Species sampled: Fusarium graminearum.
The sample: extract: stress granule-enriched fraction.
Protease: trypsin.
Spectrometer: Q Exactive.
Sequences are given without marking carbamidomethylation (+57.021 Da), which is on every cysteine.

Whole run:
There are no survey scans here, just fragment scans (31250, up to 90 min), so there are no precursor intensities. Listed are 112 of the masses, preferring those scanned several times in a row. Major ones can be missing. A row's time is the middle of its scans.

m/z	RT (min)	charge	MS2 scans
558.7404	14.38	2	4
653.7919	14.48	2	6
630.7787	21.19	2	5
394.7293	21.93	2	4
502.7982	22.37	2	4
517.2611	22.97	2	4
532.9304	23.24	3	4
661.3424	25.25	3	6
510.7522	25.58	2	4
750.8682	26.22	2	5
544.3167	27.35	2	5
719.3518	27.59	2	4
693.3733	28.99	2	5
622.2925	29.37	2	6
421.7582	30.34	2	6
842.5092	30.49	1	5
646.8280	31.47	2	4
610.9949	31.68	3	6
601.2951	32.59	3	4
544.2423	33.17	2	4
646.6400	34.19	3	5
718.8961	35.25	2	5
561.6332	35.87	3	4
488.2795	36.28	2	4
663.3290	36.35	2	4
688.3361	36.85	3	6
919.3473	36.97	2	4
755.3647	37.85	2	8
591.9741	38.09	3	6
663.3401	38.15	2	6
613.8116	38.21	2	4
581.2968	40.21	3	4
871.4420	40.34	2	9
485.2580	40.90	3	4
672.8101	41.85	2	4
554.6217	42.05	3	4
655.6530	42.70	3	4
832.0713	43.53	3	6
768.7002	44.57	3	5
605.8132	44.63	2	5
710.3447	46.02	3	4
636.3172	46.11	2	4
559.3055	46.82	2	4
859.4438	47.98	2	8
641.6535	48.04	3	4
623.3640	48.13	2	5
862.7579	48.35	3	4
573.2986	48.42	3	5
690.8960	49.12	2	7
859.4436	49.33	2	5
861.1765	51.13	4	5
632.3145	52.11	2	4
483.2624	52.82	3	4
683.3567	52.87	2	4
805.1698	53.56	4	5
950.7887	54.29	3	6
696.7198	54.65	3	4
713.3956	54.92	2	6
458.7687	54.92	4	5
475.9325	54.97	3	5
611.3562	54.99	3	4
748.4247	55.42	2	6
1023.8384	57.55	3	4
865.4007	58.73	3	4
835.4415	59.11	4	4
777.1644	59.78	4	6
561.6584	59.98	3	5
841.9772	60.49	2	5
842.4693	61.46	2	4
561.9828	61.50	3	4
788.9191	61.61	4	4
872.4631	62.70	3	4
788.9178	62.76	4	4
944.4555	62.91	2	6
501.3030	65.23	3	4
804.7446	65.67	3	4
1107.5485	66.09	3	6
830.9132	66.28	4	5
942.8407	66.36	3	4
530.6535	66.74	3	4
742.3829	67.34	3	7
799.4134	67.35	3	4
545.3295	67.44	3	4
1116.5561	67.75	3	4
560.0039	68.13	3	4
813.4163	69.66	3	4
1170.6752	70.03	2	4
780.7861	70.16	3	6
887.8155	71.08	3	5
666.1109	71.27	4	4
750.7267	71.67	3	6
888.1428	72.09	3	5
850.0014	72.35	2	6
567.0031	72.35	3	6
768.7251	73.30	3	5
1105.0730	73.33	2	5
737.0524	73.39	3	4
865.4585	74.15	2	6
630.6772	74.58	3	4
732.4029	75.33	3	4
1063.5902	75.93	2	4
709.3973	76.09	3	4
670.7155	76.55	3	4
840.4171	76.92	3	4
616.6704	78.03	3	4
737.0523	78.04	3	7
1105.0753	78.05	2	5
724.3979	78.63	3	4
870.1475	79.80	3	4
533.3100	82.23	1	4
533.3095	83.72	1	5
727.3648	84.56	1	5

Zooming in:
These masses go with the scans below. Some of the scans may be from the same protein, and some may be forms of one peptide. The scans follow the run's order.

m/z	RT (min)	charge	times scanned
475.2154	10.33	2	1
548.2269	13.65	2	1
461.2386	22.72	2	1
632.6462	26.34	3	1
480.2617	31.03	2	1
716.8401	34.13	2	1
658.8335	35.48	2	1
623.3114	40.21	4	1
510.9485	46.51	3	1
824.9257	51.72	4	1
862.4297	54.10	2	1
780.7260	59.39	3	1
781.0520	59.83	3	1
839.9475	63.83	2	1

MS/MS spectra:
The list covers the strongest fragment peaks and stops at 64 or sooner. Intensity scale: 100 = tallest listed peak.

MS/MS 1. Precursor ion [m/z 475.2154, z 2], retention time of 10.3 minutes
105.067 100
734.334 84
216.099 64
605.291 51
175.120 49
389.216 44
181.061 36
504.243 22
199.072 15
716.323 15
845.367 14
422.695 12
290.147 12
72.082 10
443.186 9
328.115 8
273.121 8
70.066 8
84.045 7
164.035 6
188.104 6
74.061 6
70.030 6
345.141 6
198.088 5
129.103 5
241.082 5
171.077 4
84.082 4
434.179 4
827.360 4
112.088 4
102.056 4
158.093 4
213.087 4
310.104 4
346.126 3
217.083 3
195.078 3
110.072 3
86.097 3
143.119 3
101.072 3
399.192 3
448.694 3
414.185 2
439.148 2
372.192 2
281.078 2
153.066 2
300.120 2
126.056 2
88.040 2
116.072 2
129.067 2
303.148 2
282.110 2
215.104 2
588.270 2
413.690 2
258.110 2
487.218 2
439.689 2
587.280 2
Annotation: 175.120 = y1; 290.147 = y2; 389.216 = y3; 504.243 = y4; 605.291 = y5; 303.148 = y5++; 734.334 = y6; 216.099 = b2; 345.141 = b3; 158.093 = y1-NH3; 273.121 = y2-NH3; 372.192 = y3-NH3; 487.218 = y4-NH3; 587.280 = y5-H2O; 588.270 = y5-NH3; 716.323 = y6-H2O; 845.367 = y7-NH3; 422.695 = y7-H2O++; 198.088 = b2-H2O; 199.072 = b2-NH3; 328.115 = b3-NH3; 188.104 = a2; 215.104 = internal DV; 217.083 = internal TD; 258.110 = internal QE; 346.126 = internal ETD; 72.082 = imm V; 74.061 = imm T; 84.045 = imm E-H2O; 88.040 = imm D; 101.072 = imm Q; 102.056 = imm E; 112.088 = imm R-NH3
Assignment: SQETDVDR [0.99]
Source protein: RNA polymerase II subunit B1 CTD phosphatase RPAP2 homolog (FUG_LOCUS18810, A0A2H3GPU0, Gibberella zeae)

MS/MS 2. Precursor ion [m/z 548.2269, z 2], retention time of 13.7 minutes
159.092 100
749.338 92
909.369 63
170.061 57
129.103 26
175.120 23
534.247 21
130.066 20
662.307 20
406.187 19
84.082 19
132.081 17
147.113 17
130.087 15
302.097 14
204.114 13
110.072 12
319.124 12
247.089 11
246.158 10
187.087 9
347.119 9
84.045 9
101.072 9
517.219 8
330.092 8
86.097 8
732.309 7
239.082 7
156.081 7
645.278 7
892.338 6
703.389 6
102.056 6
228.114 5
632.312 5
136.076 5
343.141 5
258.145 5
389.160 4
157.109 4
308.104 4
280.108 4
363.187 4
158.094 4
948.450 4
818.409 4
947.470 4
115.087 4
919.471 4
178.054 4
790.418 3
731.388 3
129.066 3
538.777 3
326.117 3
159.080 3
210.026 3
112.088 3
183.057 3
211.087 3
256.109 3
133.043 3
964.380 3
Annotation: 175.120 = y1; 246.158 = y2; 406.187 = y3; 534.247 = y4; 662.307 = y5; 749.338 = y6; 909.369 = y7; 347.119 = b2; 157.109 = y1-H2O; 158.094 = y1-NH3; 389.160 = y3-NH3; 517.219 = y4-NH3; 645.278 = y5-NH3; 732.309 = y6-NH3; 892.338 = y7-NH3; 319.124 = a2; 84.045 = imm Q-NH3; 101.072 = imm Q; 112.088 = imm R-NH3; 133.043 = imm C(cam); 159.092 = imm W
Assignment: WCSQQCAR [0.99]
Source protein: RNA polymerase II subunit B1 CTD phosphatase RPAP2 homolog (FUG_LOCUS18810, A0A2H3GPU0, Gibberella zeae)

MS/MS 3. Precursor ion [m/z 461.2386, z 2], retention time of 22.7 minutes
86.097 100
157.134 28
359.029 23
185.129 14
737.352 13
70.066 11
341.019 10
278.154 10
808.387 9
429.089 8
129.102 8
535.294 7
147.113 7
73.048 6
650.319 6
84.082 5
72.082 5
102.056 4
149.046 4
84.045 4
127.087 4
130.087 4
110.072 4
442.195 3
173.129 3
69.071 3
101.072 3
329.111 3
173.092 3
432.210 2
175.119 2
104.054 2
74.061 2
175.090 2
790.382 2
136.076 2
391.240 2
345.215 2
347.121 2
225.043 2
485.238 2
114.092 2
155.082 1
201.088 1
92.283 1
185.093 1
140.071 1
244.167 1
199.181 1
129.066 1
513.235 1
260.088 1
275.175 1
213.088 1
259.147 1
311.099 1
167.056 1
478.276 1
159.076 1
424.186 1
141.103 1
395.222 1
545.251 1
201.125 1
Annotation: 147.113 = y1; 278.154 = y2; 391.240 = y3; 478.276 = y4; 535.294 = y5; 650.319 = y6; 737.352 = y7; 808.387 = y8; 185.129 = b2; 129.102 = y1-H2O; 130.087 = y1-NH3; 259.147 = y5-H2O++; 790.382 = y8-H2O; 513.235 = b6-H2O; 157.134 = a2; 244.167 = a3; 159.076 = internal AS; 173.129 = internal SI-CO; 201.125 = internal SI; 260.088 = internal SN(deam)G; 347.121 = internal SN(deam)GS; 84.082 = imm K-NH3; 86.097 = imm L/I; 104.054 = imm M
Assignment: IASN(deam)GSIMK [0.99]
Source protein: RNA polymerase II subunit B1 CTD phosphatase RPAP2 homolog (FUG_LOCUS18810, A0A2H3GPU0, Gibberella zeae)

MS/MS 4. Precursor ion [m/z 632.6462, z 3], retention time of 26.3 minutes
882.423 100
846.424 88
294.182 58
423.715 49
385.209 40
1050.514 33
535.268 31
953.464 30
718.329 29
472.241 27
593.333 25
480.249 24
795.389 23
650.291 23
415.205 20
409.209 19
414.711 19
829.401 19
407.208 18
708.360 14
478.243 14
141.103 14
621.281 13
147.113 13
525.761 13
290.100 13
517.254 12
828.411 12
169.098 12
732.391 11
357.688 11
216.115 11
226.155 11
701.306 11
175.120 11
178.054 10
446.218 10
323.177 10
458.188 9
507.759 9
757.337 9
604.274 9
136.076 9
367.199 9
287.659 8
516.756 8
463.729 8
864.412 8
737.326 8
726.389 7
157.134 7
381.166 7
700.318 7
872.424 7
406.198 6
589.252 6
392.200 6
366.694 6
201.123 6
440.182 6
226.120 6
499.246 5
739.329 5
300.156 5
Annotation: 147.113 = y1; 294.182 = y2; 409.209 = y3; 480.249 = y4; 593.333 = y5; 708.360 = y6; 795.389 = y7; 882.423 = y8; 953.464 = y9; 1050.514 = y10; 525.761 = y10++; 226.155 = b2; 287.659 = b5++; 323.177 = b6++; 732.391 = b7; 366.694 = b7++; 846.424 = b8; 423.715 = b8++; 472.241 = b9++; 507.759 = b10++; 864.412 = y8-H2O; 516.756 = y10-H2O++; 517.254 = y10-NH3++; 357.688 = b7-H2O++; 828.411 = b8-H2O; 829.401 = b8-NH3; 414.711 = b8-H2O++; 415.205 = b8-NH3++; 463.729 = b9-NH3++; 499.246 = b10-NH3++; 141.103 = internal PA-CO; 169.098 = internal PA; 290.100 = internal SSD; 300.156 = internal DIA; 446.218 = internal PPHN; 458.188 = internal PASSD
Assignment: KPPHNASNPASSDIADFK [0.99]
Source protein: RNA polymerase II subunit B1 CTD phosphatase RPAP2 homolog (FUG_LOCUS18810, A0A2H3GPU0, Gibberella zeae)

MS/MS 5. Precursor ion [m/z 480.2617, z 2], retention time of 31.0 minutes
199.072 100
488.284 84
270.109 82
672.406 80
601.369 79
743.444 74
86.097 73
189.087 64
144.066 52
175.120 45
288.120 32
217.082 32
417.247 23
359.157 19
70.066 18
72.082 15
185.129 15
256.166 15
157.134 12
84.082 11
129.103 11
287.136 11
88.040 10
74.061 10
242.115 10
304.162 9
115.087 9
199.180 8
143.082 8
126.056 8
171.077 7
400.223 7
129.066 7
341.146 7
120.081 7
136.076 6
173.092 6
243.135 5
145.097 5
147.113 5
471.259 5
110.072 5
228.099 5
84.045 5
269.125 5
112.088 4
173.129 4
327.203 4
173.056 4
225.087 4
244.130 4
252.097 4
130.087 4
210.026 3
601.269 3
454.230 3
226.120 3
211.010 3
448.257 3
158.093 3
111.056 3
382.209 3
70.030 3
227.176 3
Annotation: 175.120 = y1; 304.162 = y2; 417.247 = y3; 488.284 = y4; 601.369 = y5; 672.406 = y6; 743.444 = y7; 217.082 = b2; 288.120 = b3; 359.157 = b4; 158.093 = y1-NH3; 287.136 = y2-NH3; 400.223 = y3-NH3; 199.072 = b2-H2O; 270.109 = b3-H2O; 341.146 = b4-H2O; 454.230 = b5-H2O; 88.040 = a1; 189.087 = a2; 471.259 = parent-H2O++; 115.087 = internal AA-CO; 143.082 = internal AA; 145.097 = internal TA-CO; 157.134 = internal AL-CO; 173.092 = internal TA; 185.129 = internal AL; 226.120 = internal TAA-H2O; 243.135 = internal LE; 244.130 = internal TAA; 256.166 = internal AAL; 327.203 = internal AALA; 74.061 = imm T; 84.045 = imm E-H2O; 86.097 = imm L/I; 112.088 = imm R-NH3
Assignment: DTAALALER [0.99]
Source protein: RNA polymerase II subunit B1 CTD phosphatase RPAP2 homolog (FUG_LOCUS18810, A0A2H3GPU0, Gibberella zeae)

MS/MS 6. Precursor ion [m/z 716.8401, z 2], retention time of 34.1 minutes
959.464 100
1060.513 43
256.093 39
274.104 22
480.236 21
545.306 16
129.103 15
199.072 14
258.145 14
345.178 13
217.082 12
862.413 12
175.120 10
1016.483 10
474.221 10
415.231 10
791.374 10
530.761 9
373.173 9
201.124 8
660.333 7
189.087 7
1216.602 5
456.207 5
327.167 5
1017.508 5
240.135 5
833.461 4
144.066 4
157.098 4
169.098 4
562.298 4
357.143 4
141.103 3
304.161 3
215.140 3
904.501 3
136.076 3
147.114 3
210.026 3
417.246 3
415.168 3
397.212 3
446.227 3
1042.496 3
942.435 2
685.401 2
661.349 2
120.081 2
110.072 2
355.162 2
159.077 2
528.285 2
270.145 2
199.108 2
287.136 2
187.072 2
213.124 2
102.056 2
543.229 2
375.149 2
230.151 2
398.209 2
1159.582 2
Annotation: no assignments
Assignment: unidentified

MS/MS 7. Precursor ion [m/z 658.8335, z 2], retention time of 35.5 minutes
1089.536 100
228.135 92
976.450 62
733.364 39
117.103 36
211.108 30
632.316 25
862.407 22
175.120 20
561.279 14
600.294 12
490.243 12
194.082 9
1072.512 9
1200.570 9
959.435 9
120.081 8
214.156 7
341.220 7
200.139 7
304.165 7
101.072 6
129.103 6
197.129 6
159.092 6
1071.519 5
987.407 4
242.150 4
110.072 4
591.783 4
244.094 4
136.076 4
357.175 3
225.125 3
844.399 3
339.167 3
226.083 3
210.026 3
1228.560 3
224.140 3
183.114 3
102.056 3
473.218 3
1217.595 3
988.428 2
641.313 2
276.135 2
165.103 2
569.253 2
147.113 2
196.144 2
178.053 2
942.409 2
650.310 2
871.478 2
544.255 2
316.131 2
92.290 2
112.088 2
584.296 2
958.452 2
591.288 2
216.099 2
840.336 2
Annotation: 175.120 = y1; 304.165 = y2; 490.243 = y3; 561.279 = y4; 632.316 = y5; 733.364 = y6; 862.407 = y7; 976.450 = y8; 1089.536 = y9; 1217.595 = y10; 228.135 = b2; 341.220 = b3; 473.218 = y3-NH3; 544.255 = y4-NH3; 844.399 = y7-H2O; 1071.519 = y9-H2O; 1072.512 = y9-NH3; 1200.570 = y10-NH3; 600.294 = y10-H2O++; 211.108 = b2-NH3; 200.139 = a2; 214.156 = internal QL-CO; 216.099 = internal NE-CO; 226.083 = internal NE-H2O; 242.150 = internal QL; 244.094 = internal NE; 316.131 = internal WE; 339.167 = internal LNE-H2O; 357.175 = internal LNE; 101.072 = imm Q; 102.056 = imm E; 112.088 = imm R-NH3; 159.092 = imm W
Assignment: VQLNETAAWER [0.99]
Source protein: RNA polymerase II subunit B1 CTD phosphatase RPAP2 homolog (FUG_LOCUS18810, A0A2H3GPU0, Gibberella zeae)

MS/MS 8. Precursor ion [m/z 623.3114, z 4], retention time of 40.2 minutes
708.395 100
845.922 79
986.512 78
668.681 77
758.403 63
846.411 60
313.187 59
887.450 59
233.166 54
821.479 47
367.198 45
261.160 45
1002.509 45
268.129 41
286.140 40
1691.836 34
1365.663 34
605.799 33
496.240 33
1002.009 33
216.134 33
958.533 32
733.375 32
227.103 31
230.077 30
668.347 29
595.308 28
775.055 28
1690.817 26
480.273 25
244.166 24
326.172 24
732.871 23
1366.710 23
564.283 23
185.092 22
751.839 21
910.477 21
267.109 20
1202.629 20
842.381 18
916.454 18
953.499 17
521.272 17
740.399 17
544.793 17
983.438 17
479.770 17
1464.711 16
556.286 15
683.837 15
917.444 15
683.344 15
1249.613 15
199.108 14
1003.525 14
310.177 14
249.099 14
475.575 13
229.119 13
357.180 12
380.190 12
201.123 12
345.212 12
Annotation: 310.177 = y2; 367.198 = y3; 496.240 = y4; 595.308 = y5; 708.395 = y6; 821.479 = y7; 958.533 = y8; 479.770 = y8++; 1202.629 = y10; 1365.663 = y11; 683.344 = y11++; 1464.711 = y12; 732.871 = y12++; 1690.817 = y14; 845.922 = y14++; 564.283 = y14+++; 953.499 = y16++; 1002.009 = y17++; 668.347 = y17+++; 357.180 = b4; 268.129 = internal PST-H2O; 286.140 = internal PST; 313.187 = internal PSK; 326.172 = internal PEV; 733.375 = y12++ isotope; 1002.509 = y17++ isotope
Assignment: APSTMPSKPEVYDEHLLVEGYK [0.99]
Source protein: RNA polymerase II subunit B1 CTD phosphatase RPAP2 homolog (FUG_LOCUS18810, A0A2H3GPU0, Gibberella zeae)

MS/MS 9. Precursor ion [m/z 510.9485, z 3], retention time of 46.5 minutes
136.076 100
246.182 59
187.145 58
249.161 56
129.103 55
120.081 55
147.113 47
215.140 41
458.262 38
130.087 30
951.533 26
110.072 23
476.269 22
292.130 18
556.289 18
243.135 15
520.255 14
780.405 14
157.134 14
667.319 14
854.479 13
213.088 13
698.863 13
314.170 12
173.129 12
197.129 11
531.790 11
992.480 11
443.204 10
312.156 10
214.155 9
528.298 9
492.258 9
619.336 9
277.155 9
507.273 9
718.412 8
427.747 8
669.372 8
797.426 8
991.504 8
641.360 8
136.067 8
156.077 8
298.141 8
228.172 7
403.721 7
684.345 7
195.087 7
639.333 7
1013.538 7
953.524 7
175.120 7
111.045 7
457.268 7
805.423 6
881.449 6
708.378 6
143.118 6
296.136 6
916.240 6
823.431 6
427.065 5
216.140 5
Annotation: 147.113 = y1; 246.182 = y2; 458.262 = y4; 718.412 = y6; 1013.538 = y9; 507.273 = y9++; 277.155 = b2; 619.336 = b5; 129.103 = y1-H2O; 130.087 = y1-NH3; 228.172 = y2-H2O; 684.345 = b12-NH3++; 249.161 = a2; 187.145 = internal LT-CO; 195.087 = internal GH; 197.129 = internal LT-H2O; 213.088 = internal PD; 215.140 = internal LT; 292.130 = internal YQ; 296.136 = internal TGH; 312.156 = internal PDV; 443.204 = internal TGHF; 110.072 = imm H; 120.081 = imm F; 136.076 = imm Y; 216.140 = internal LT isotope
Assignment: LYQLTGHFIPDVK [0.99]
Source protein: Large ribosomal subunit protein mL50 (FUG_LOCUS827, A0A2H3FLU8, Gibberella zeae)

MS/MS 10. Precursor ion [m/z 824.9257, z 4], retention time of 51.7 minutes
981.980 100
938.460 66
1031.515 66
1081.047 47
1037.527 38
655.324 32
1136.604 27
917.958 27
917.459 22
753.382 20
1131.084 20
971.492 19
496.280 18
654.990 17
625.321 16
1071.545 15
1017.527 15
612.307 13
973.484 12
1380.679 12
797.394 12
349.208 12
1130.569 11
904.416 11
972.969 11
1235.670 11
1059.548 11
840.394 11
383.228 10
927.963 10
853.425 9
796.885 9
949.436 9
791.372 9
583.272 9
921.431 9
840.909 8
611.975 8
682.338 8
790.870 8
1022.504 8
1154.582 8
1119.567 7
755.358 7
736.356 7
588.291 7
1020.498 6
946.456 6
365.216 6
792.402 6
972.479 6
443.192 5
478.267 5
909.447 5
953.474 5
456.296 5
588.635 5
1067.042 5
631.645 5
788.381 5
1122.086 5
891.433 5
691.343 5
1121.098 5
Annotation: 349.208 = y3; 496.280 = y4; 625.321 = y5; 753.382 = y6; 938.460 = y8; 1037.527 = y9; 1136.604 = y10; 1235.670 = y11; 1119.567 = y20++; 383.228 = b4; 1059.548 = b9; 1380.679 = b12; 796.885 = b14++; 853.425 = b15++; 917.459 = b16++; 611.975 = b16+++; 981.980 = b17++; 654.990 = b17+++; 1031.515 = b18++; 1081.047 = b19++; 1130.569 = b20++; 478.267 = y4-H2O; 736.356 = y6-NH3; 921.431 = y8-NH3; 1020.498 = y9-NH3; 365.216 = b4-H2O; 682.338 = b12-NH3++; 788.381 = b14-NH3++; 972.969 = b17-H2O++; 1022.504 = b18-H2O++; 1122.086 = b20-NH3++; 443.192 = internal NAQE; 583.272 = internal PDIQE; 612.307 = b16+++ isotope; 655.324 = b17+++ isotope; 797.394 = b14++ isotope; 917.958 = b16++ isotope
Assignment: APLTPHWQQPSHPDIQEVVVVNAQEFTTK [0.99]
Source protein: Post-SET domain-containing protein (FUG_LOCUS296741, A0A2H3H1V7, Gibberella zeae)

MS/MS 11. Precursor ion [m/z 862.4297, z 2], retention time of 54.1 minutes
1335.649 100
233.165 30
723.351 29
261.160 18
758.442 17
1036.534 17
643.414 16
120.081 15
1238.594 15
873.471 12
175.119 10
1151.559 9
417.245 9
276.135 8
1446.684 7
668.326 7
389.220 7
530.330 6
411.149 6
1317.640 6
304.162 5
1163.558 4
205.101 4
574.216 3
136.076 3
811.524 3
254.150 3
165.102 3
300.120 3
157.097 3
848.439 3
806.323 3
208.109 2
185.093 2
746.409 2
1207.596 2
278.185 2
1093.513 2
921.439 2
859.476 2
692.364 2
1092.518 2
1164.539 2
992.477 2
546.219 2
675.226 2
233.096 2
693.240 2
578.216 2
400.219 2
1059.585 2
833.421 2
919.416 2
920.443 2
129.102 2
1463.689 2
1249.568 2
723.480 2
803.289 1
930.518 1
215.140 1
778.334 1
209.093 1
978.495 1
Annotation: 175.119 = y1; 304.162 = y2; 417.245 = y3; 530.330 = y4; 643.414 = y5; 758.442 = y6; 873.471 = y7; 1036.534 = y8; 1151.559 = y9; 1238.594 = y10; 1335.649 = y11; 668.326 = y11++; 261.160 = b2; 389.220 = b3; 400.219 = y3-NH3; 1317.640 = y11-H2O; 1446.684 = y12-NH3; 723.351 = y12-H2O++; 233.165 = a2; 157.097 = internal PS-CO; 185.093 = internal PS; 276.135 = internal FQ; 300.120 = internal PSD; 693.240 = internal PSDYDD; 120.081 = imm F; 136.076 = imm Y
Assignment: LFQPSDYDDLIIER [0.99]
Source protein: RNA polymerase II subunit B1 CTD phosphatase RPAP2 homolog (FUG_LOCUS18810, A0A2H3GPU0, Gibberella zeae)

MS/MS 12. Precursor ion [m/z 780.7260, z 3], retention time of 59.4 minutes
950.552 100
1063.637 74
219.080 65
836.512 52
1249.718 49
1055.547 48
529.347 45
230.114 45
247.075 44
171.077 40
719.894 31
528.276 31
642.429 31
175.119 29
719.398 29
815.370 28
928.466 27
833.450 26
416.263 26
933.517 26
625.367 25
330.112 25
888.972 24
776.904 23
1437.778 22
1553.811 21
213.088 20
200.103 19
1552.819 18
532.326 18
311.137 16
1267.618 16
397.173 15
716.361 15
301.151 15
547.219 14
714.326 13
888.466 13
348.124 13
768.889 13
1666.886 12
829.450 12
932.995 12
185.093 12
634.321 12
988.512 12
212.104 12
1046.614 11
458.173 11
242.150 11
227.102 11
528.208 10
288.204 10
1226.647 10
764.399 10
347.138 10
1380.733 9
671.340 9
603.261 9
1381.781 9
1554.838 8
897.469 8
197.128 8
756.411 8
Annotation: 175.119 = y1; 288.204 = y2; 416.263 = y3; 529.347 = y4; 642.429 = y5; 836.512 = y7; 950.552 = y8; 1063.637 = y9; 532.326 = y9++; 1249.718 = y10; 625.367 = y10++; 1437.778 = y12; 719.398 = y12++; 1552.819 = y13; 776.904 = y13++; 833.450 = y14++; 897.469 = y15++; 932.995 = y16++; 247.075 = b2; 348.124 = b3; 547.219 = b5; 933.517 = y8-NH3; 1046.614 = y9-NH3; 888.466 = y15-H2O++; 888.972 = y15-NH3++; 988.512 = y17-NH3++; 330.112 = b3-H2O; 458.173 = b4-H2O; 219.080 = a2; 200.103 = internal QA; 212.104 = internal TQ-H2O; 230.114 = internal TQ; 242.150 = internal QL; 301.151 = internal TQA; 719.894 = y12++ isotope; 1553.811 = y13 isotope
Assignment: DMTQAQLDGMWLNGHIIQLR [0.99]
Source protein: Post-SET domain-containing protein (FUG_LOCUS296741, A0A2H3H1V7, Gibberella zeae)

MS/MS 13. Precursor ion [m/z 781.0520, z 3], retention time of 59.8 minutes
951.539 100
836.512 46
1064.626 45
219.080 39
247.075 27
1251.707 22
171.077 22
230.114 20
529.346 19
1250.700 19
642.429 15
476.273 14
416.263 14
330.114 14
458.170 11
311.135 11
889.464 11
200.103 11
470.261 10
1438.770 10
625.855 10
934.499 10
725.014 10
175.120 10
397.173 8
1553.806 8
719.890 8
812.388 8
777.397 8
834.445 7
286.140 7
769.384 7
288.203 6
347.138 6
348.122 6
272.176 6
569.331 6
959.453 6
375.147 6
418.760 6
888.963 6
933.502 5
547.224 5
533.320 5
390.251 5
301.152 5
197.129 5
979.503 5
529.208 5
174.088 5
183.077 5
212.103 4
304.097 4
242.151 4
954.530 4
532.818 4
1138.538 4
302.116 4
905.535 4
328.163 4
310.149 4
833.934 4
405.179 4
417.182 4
Against scan 12, this peptide measures about 0.98 Da heavier. The peaks in common include scan 12's b3, b5, y1, y2, y3, y4, y5 and y7. Shifted by that mass, divided by the ion's charge: that scan's y8 to 951.539, y9 to 1064.626, y9++ to 532.818, y10 to 1250.700, y10++ to 625.855.
Annotation: 175.120 = y1; 288.203 = y2; 416.263 = y3; 529.346 = y4; 642.429 = y5; 390.251 = y6++; 836.512 = y7; 418.760 = y7++; 951.539 = y8; 476.273 = y8++; 1064.626 = y9; 532.818 = y9++; 1250.700 = y10; 625.855 = y10++; 1438.770 = y12; 719.890 = y12++; 1553.806 = y13; 777.397 = y13++; 833.934 = y14++; 933.502 = y16++; 247.075 = b2; 348.122 = b3; 547.224 = b5; 934.499 = y8-NH3; 888.963 = y15-H2O++; 889.464 = y15-NH3++; 330.114 = b3-H2O; 458.170 = b4-H2O; 529.208 = b5-H2O; 219.080 = a2; 200.103 = internal QA; 212.103 = internal TQ-H2O; 230.114 = internal TQ; 242.151 = internal QL; 286.140 = internal LDG; 301.152 = internal TQA; 304.097 = internal DGM; 328.163 = internal QAQ; 375.147 = internal GMW; 417.182 = internal LDGM; 533.320 = y9++ isotope; 1251.707 = y10 isotope
Assignment: DMTQAQLDGMWLN(deam)GHIIQLR [0.99]
Source protein: Post-SET domain-containing protein (FUG_LOCUS296741, A0A2H3H1V7, Gibberella zeae)

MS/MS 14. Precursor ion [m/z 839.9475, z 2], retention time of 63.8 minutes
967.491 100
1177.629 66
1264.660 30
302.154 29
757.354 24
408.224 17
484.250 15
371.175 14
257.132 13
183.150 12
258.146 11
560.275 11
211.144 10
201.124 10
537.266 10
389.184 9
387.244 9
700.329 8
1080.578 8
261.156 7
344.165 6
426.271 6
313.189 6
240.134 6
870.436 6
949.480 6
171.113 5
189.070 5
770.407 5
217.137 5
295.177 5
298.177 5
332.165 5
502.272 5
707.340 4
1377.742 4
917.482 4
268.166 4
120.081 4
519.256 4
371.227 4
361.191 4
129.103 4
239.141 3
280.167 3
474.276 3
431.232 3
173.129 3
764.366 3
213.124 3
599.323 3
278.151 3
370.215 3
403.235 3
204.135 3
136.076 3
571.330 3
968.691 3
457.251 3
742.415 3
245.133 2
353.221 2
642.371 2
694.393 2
Annotation: 204.135 = y2; 261.156 = y3; 408.224 = y4; 537.266 = y5; 700.329 = y6; 757.354 = y7; 870.436 = y8; 967.491 = y9; 484.250 = y9++; 1080.578 = y10; 1177.629 = y11; 1264.660 = y12; 1377.742 = y13; 171.113 = b2; 302.154 = b3; 502.272 = b5; 599.323 = b6; 129.103 = y1-H2O; 519.256 = y5-H2O; 949.480 = y9-H2O; 694.393 = b7-H2O; 474.276 = a5; 571.330 = a6; 173.129 = internal LS-CO; 183.150 = internal PL-CO; 189.070 = internal GM; 201.124 = internal LS; 211.144 = internal PL; 217.137 = internal ML-CO; 245.133 = internal ML; 268.166 = internal PLG; 280.167 = internal LSP-H2O; 298.177 = internal LSP; 332.165 = internal MLS; 389.184 = internal GMLS; 431.232 = internal PLGY; 560.275 = internal PLGYE; 707.340 = internal PLGYEF; 120.081 = imm F; 136.076 = imm Y
Assignment: LGMLSPLPLGYEFGGK [0.99]
Source protein: Bacterial surface antigen (D15) domain-containing protein (FUG_LOCUS114566, A0A4U9F365, Gibberella zeae)

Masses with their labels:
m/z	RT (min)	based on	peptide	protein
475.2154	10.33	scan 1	SQETDVDR	RNA polymerase II subunit B1 CTD phosphatase RPAP2 homolog (A0A2H3GPU0)
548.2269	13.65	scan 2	WCSQQCAR	RNA polymerase II subunit B1 CTD phosphatase RPAP2 homolog (A0A2H3GPU0)
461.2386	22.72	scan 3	IASN(deam)GSIMK	RNA polymerase II subunit B1 CTD phosphatase RPAP2 homolog (A0A2H3GPU0)
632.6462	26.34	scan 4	KPPHNASNPASSDIADFK	RNA polymerase II subunit B1 CTD phosphatase RPAP2 homolog (A0A2H3GPU0)
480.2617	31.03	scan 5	DTAALALER	RNA polymerase II subunit B1 CTD phosphatase RPAP2 homolog (A0A2H3GPU0)
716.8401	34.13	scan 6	unlabelled	-
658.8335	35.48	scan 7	VQLNETAAWER	RNA polymerase II subunit B1 CTD phosphatase RPAP2 homolog (A0A2H3GPU0)
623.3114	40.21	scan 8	APSTMPSKPEVYDEHLLVEGYK	RNA polymerase II subunit B1 CTD phosphatase RPAP2 homolog (A0A2H3GPU0)
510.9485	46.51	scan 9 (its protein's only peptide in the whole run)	LYQLTGHFIPDVK	Large ribosomal subunit protein mL50 (A0A2H3FLU8) (rests on one peptide)
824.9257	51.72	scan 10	APLTPHWQQPSHPDIQEVVVVNAQEFTTK	Post-SET domain-containing protein (A0A2H3H1V7)
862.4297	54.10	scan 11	LFQPSDYDDLIIER	RNA polymerase II subunit B1 CTD phosphatase RPAP2 homolog (A0A2H3GPU0)
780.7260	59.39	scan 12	DMTQAQLDGMWLNGHIIQLR	Post-SET domain-containing protein (A0A2H3H1V7)
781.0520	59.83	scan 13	DMTQAQLDGMWLN(deam)GHIIQLR	Post-SET domain-containing protein (A0A2H3H1V7)
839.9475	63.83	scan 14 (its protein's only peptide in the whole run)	LGMLSPLPLGYEFGGK	Bacterial surface antigen (D15) domain-containing protein (A0A4U9F365) (rests on one peptide)

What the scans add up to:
- Scans 1, 2, 3, 4, 5, 7, 8 and 11: 8 peptides of RNA polymerase II subunit B1 CTD phosphatase RPAP2 homolog (FUG_LOCUS18810, A0A2H3GPU0, Gibberella zeae). These scans cover residues 62-79, 84-97, 123-131, 138-145, 152-162, 178-185, 204-212 and 236-257 of its 268 residues.
- Scans 10, 12 and 13: 2 peptides of Post-SET domain-containing protein (FUG_LOCUS296741, A0A2H3H1V7, Gibberella zeae). These scans cover residues 2-30 and 142-161 of its 246 residues.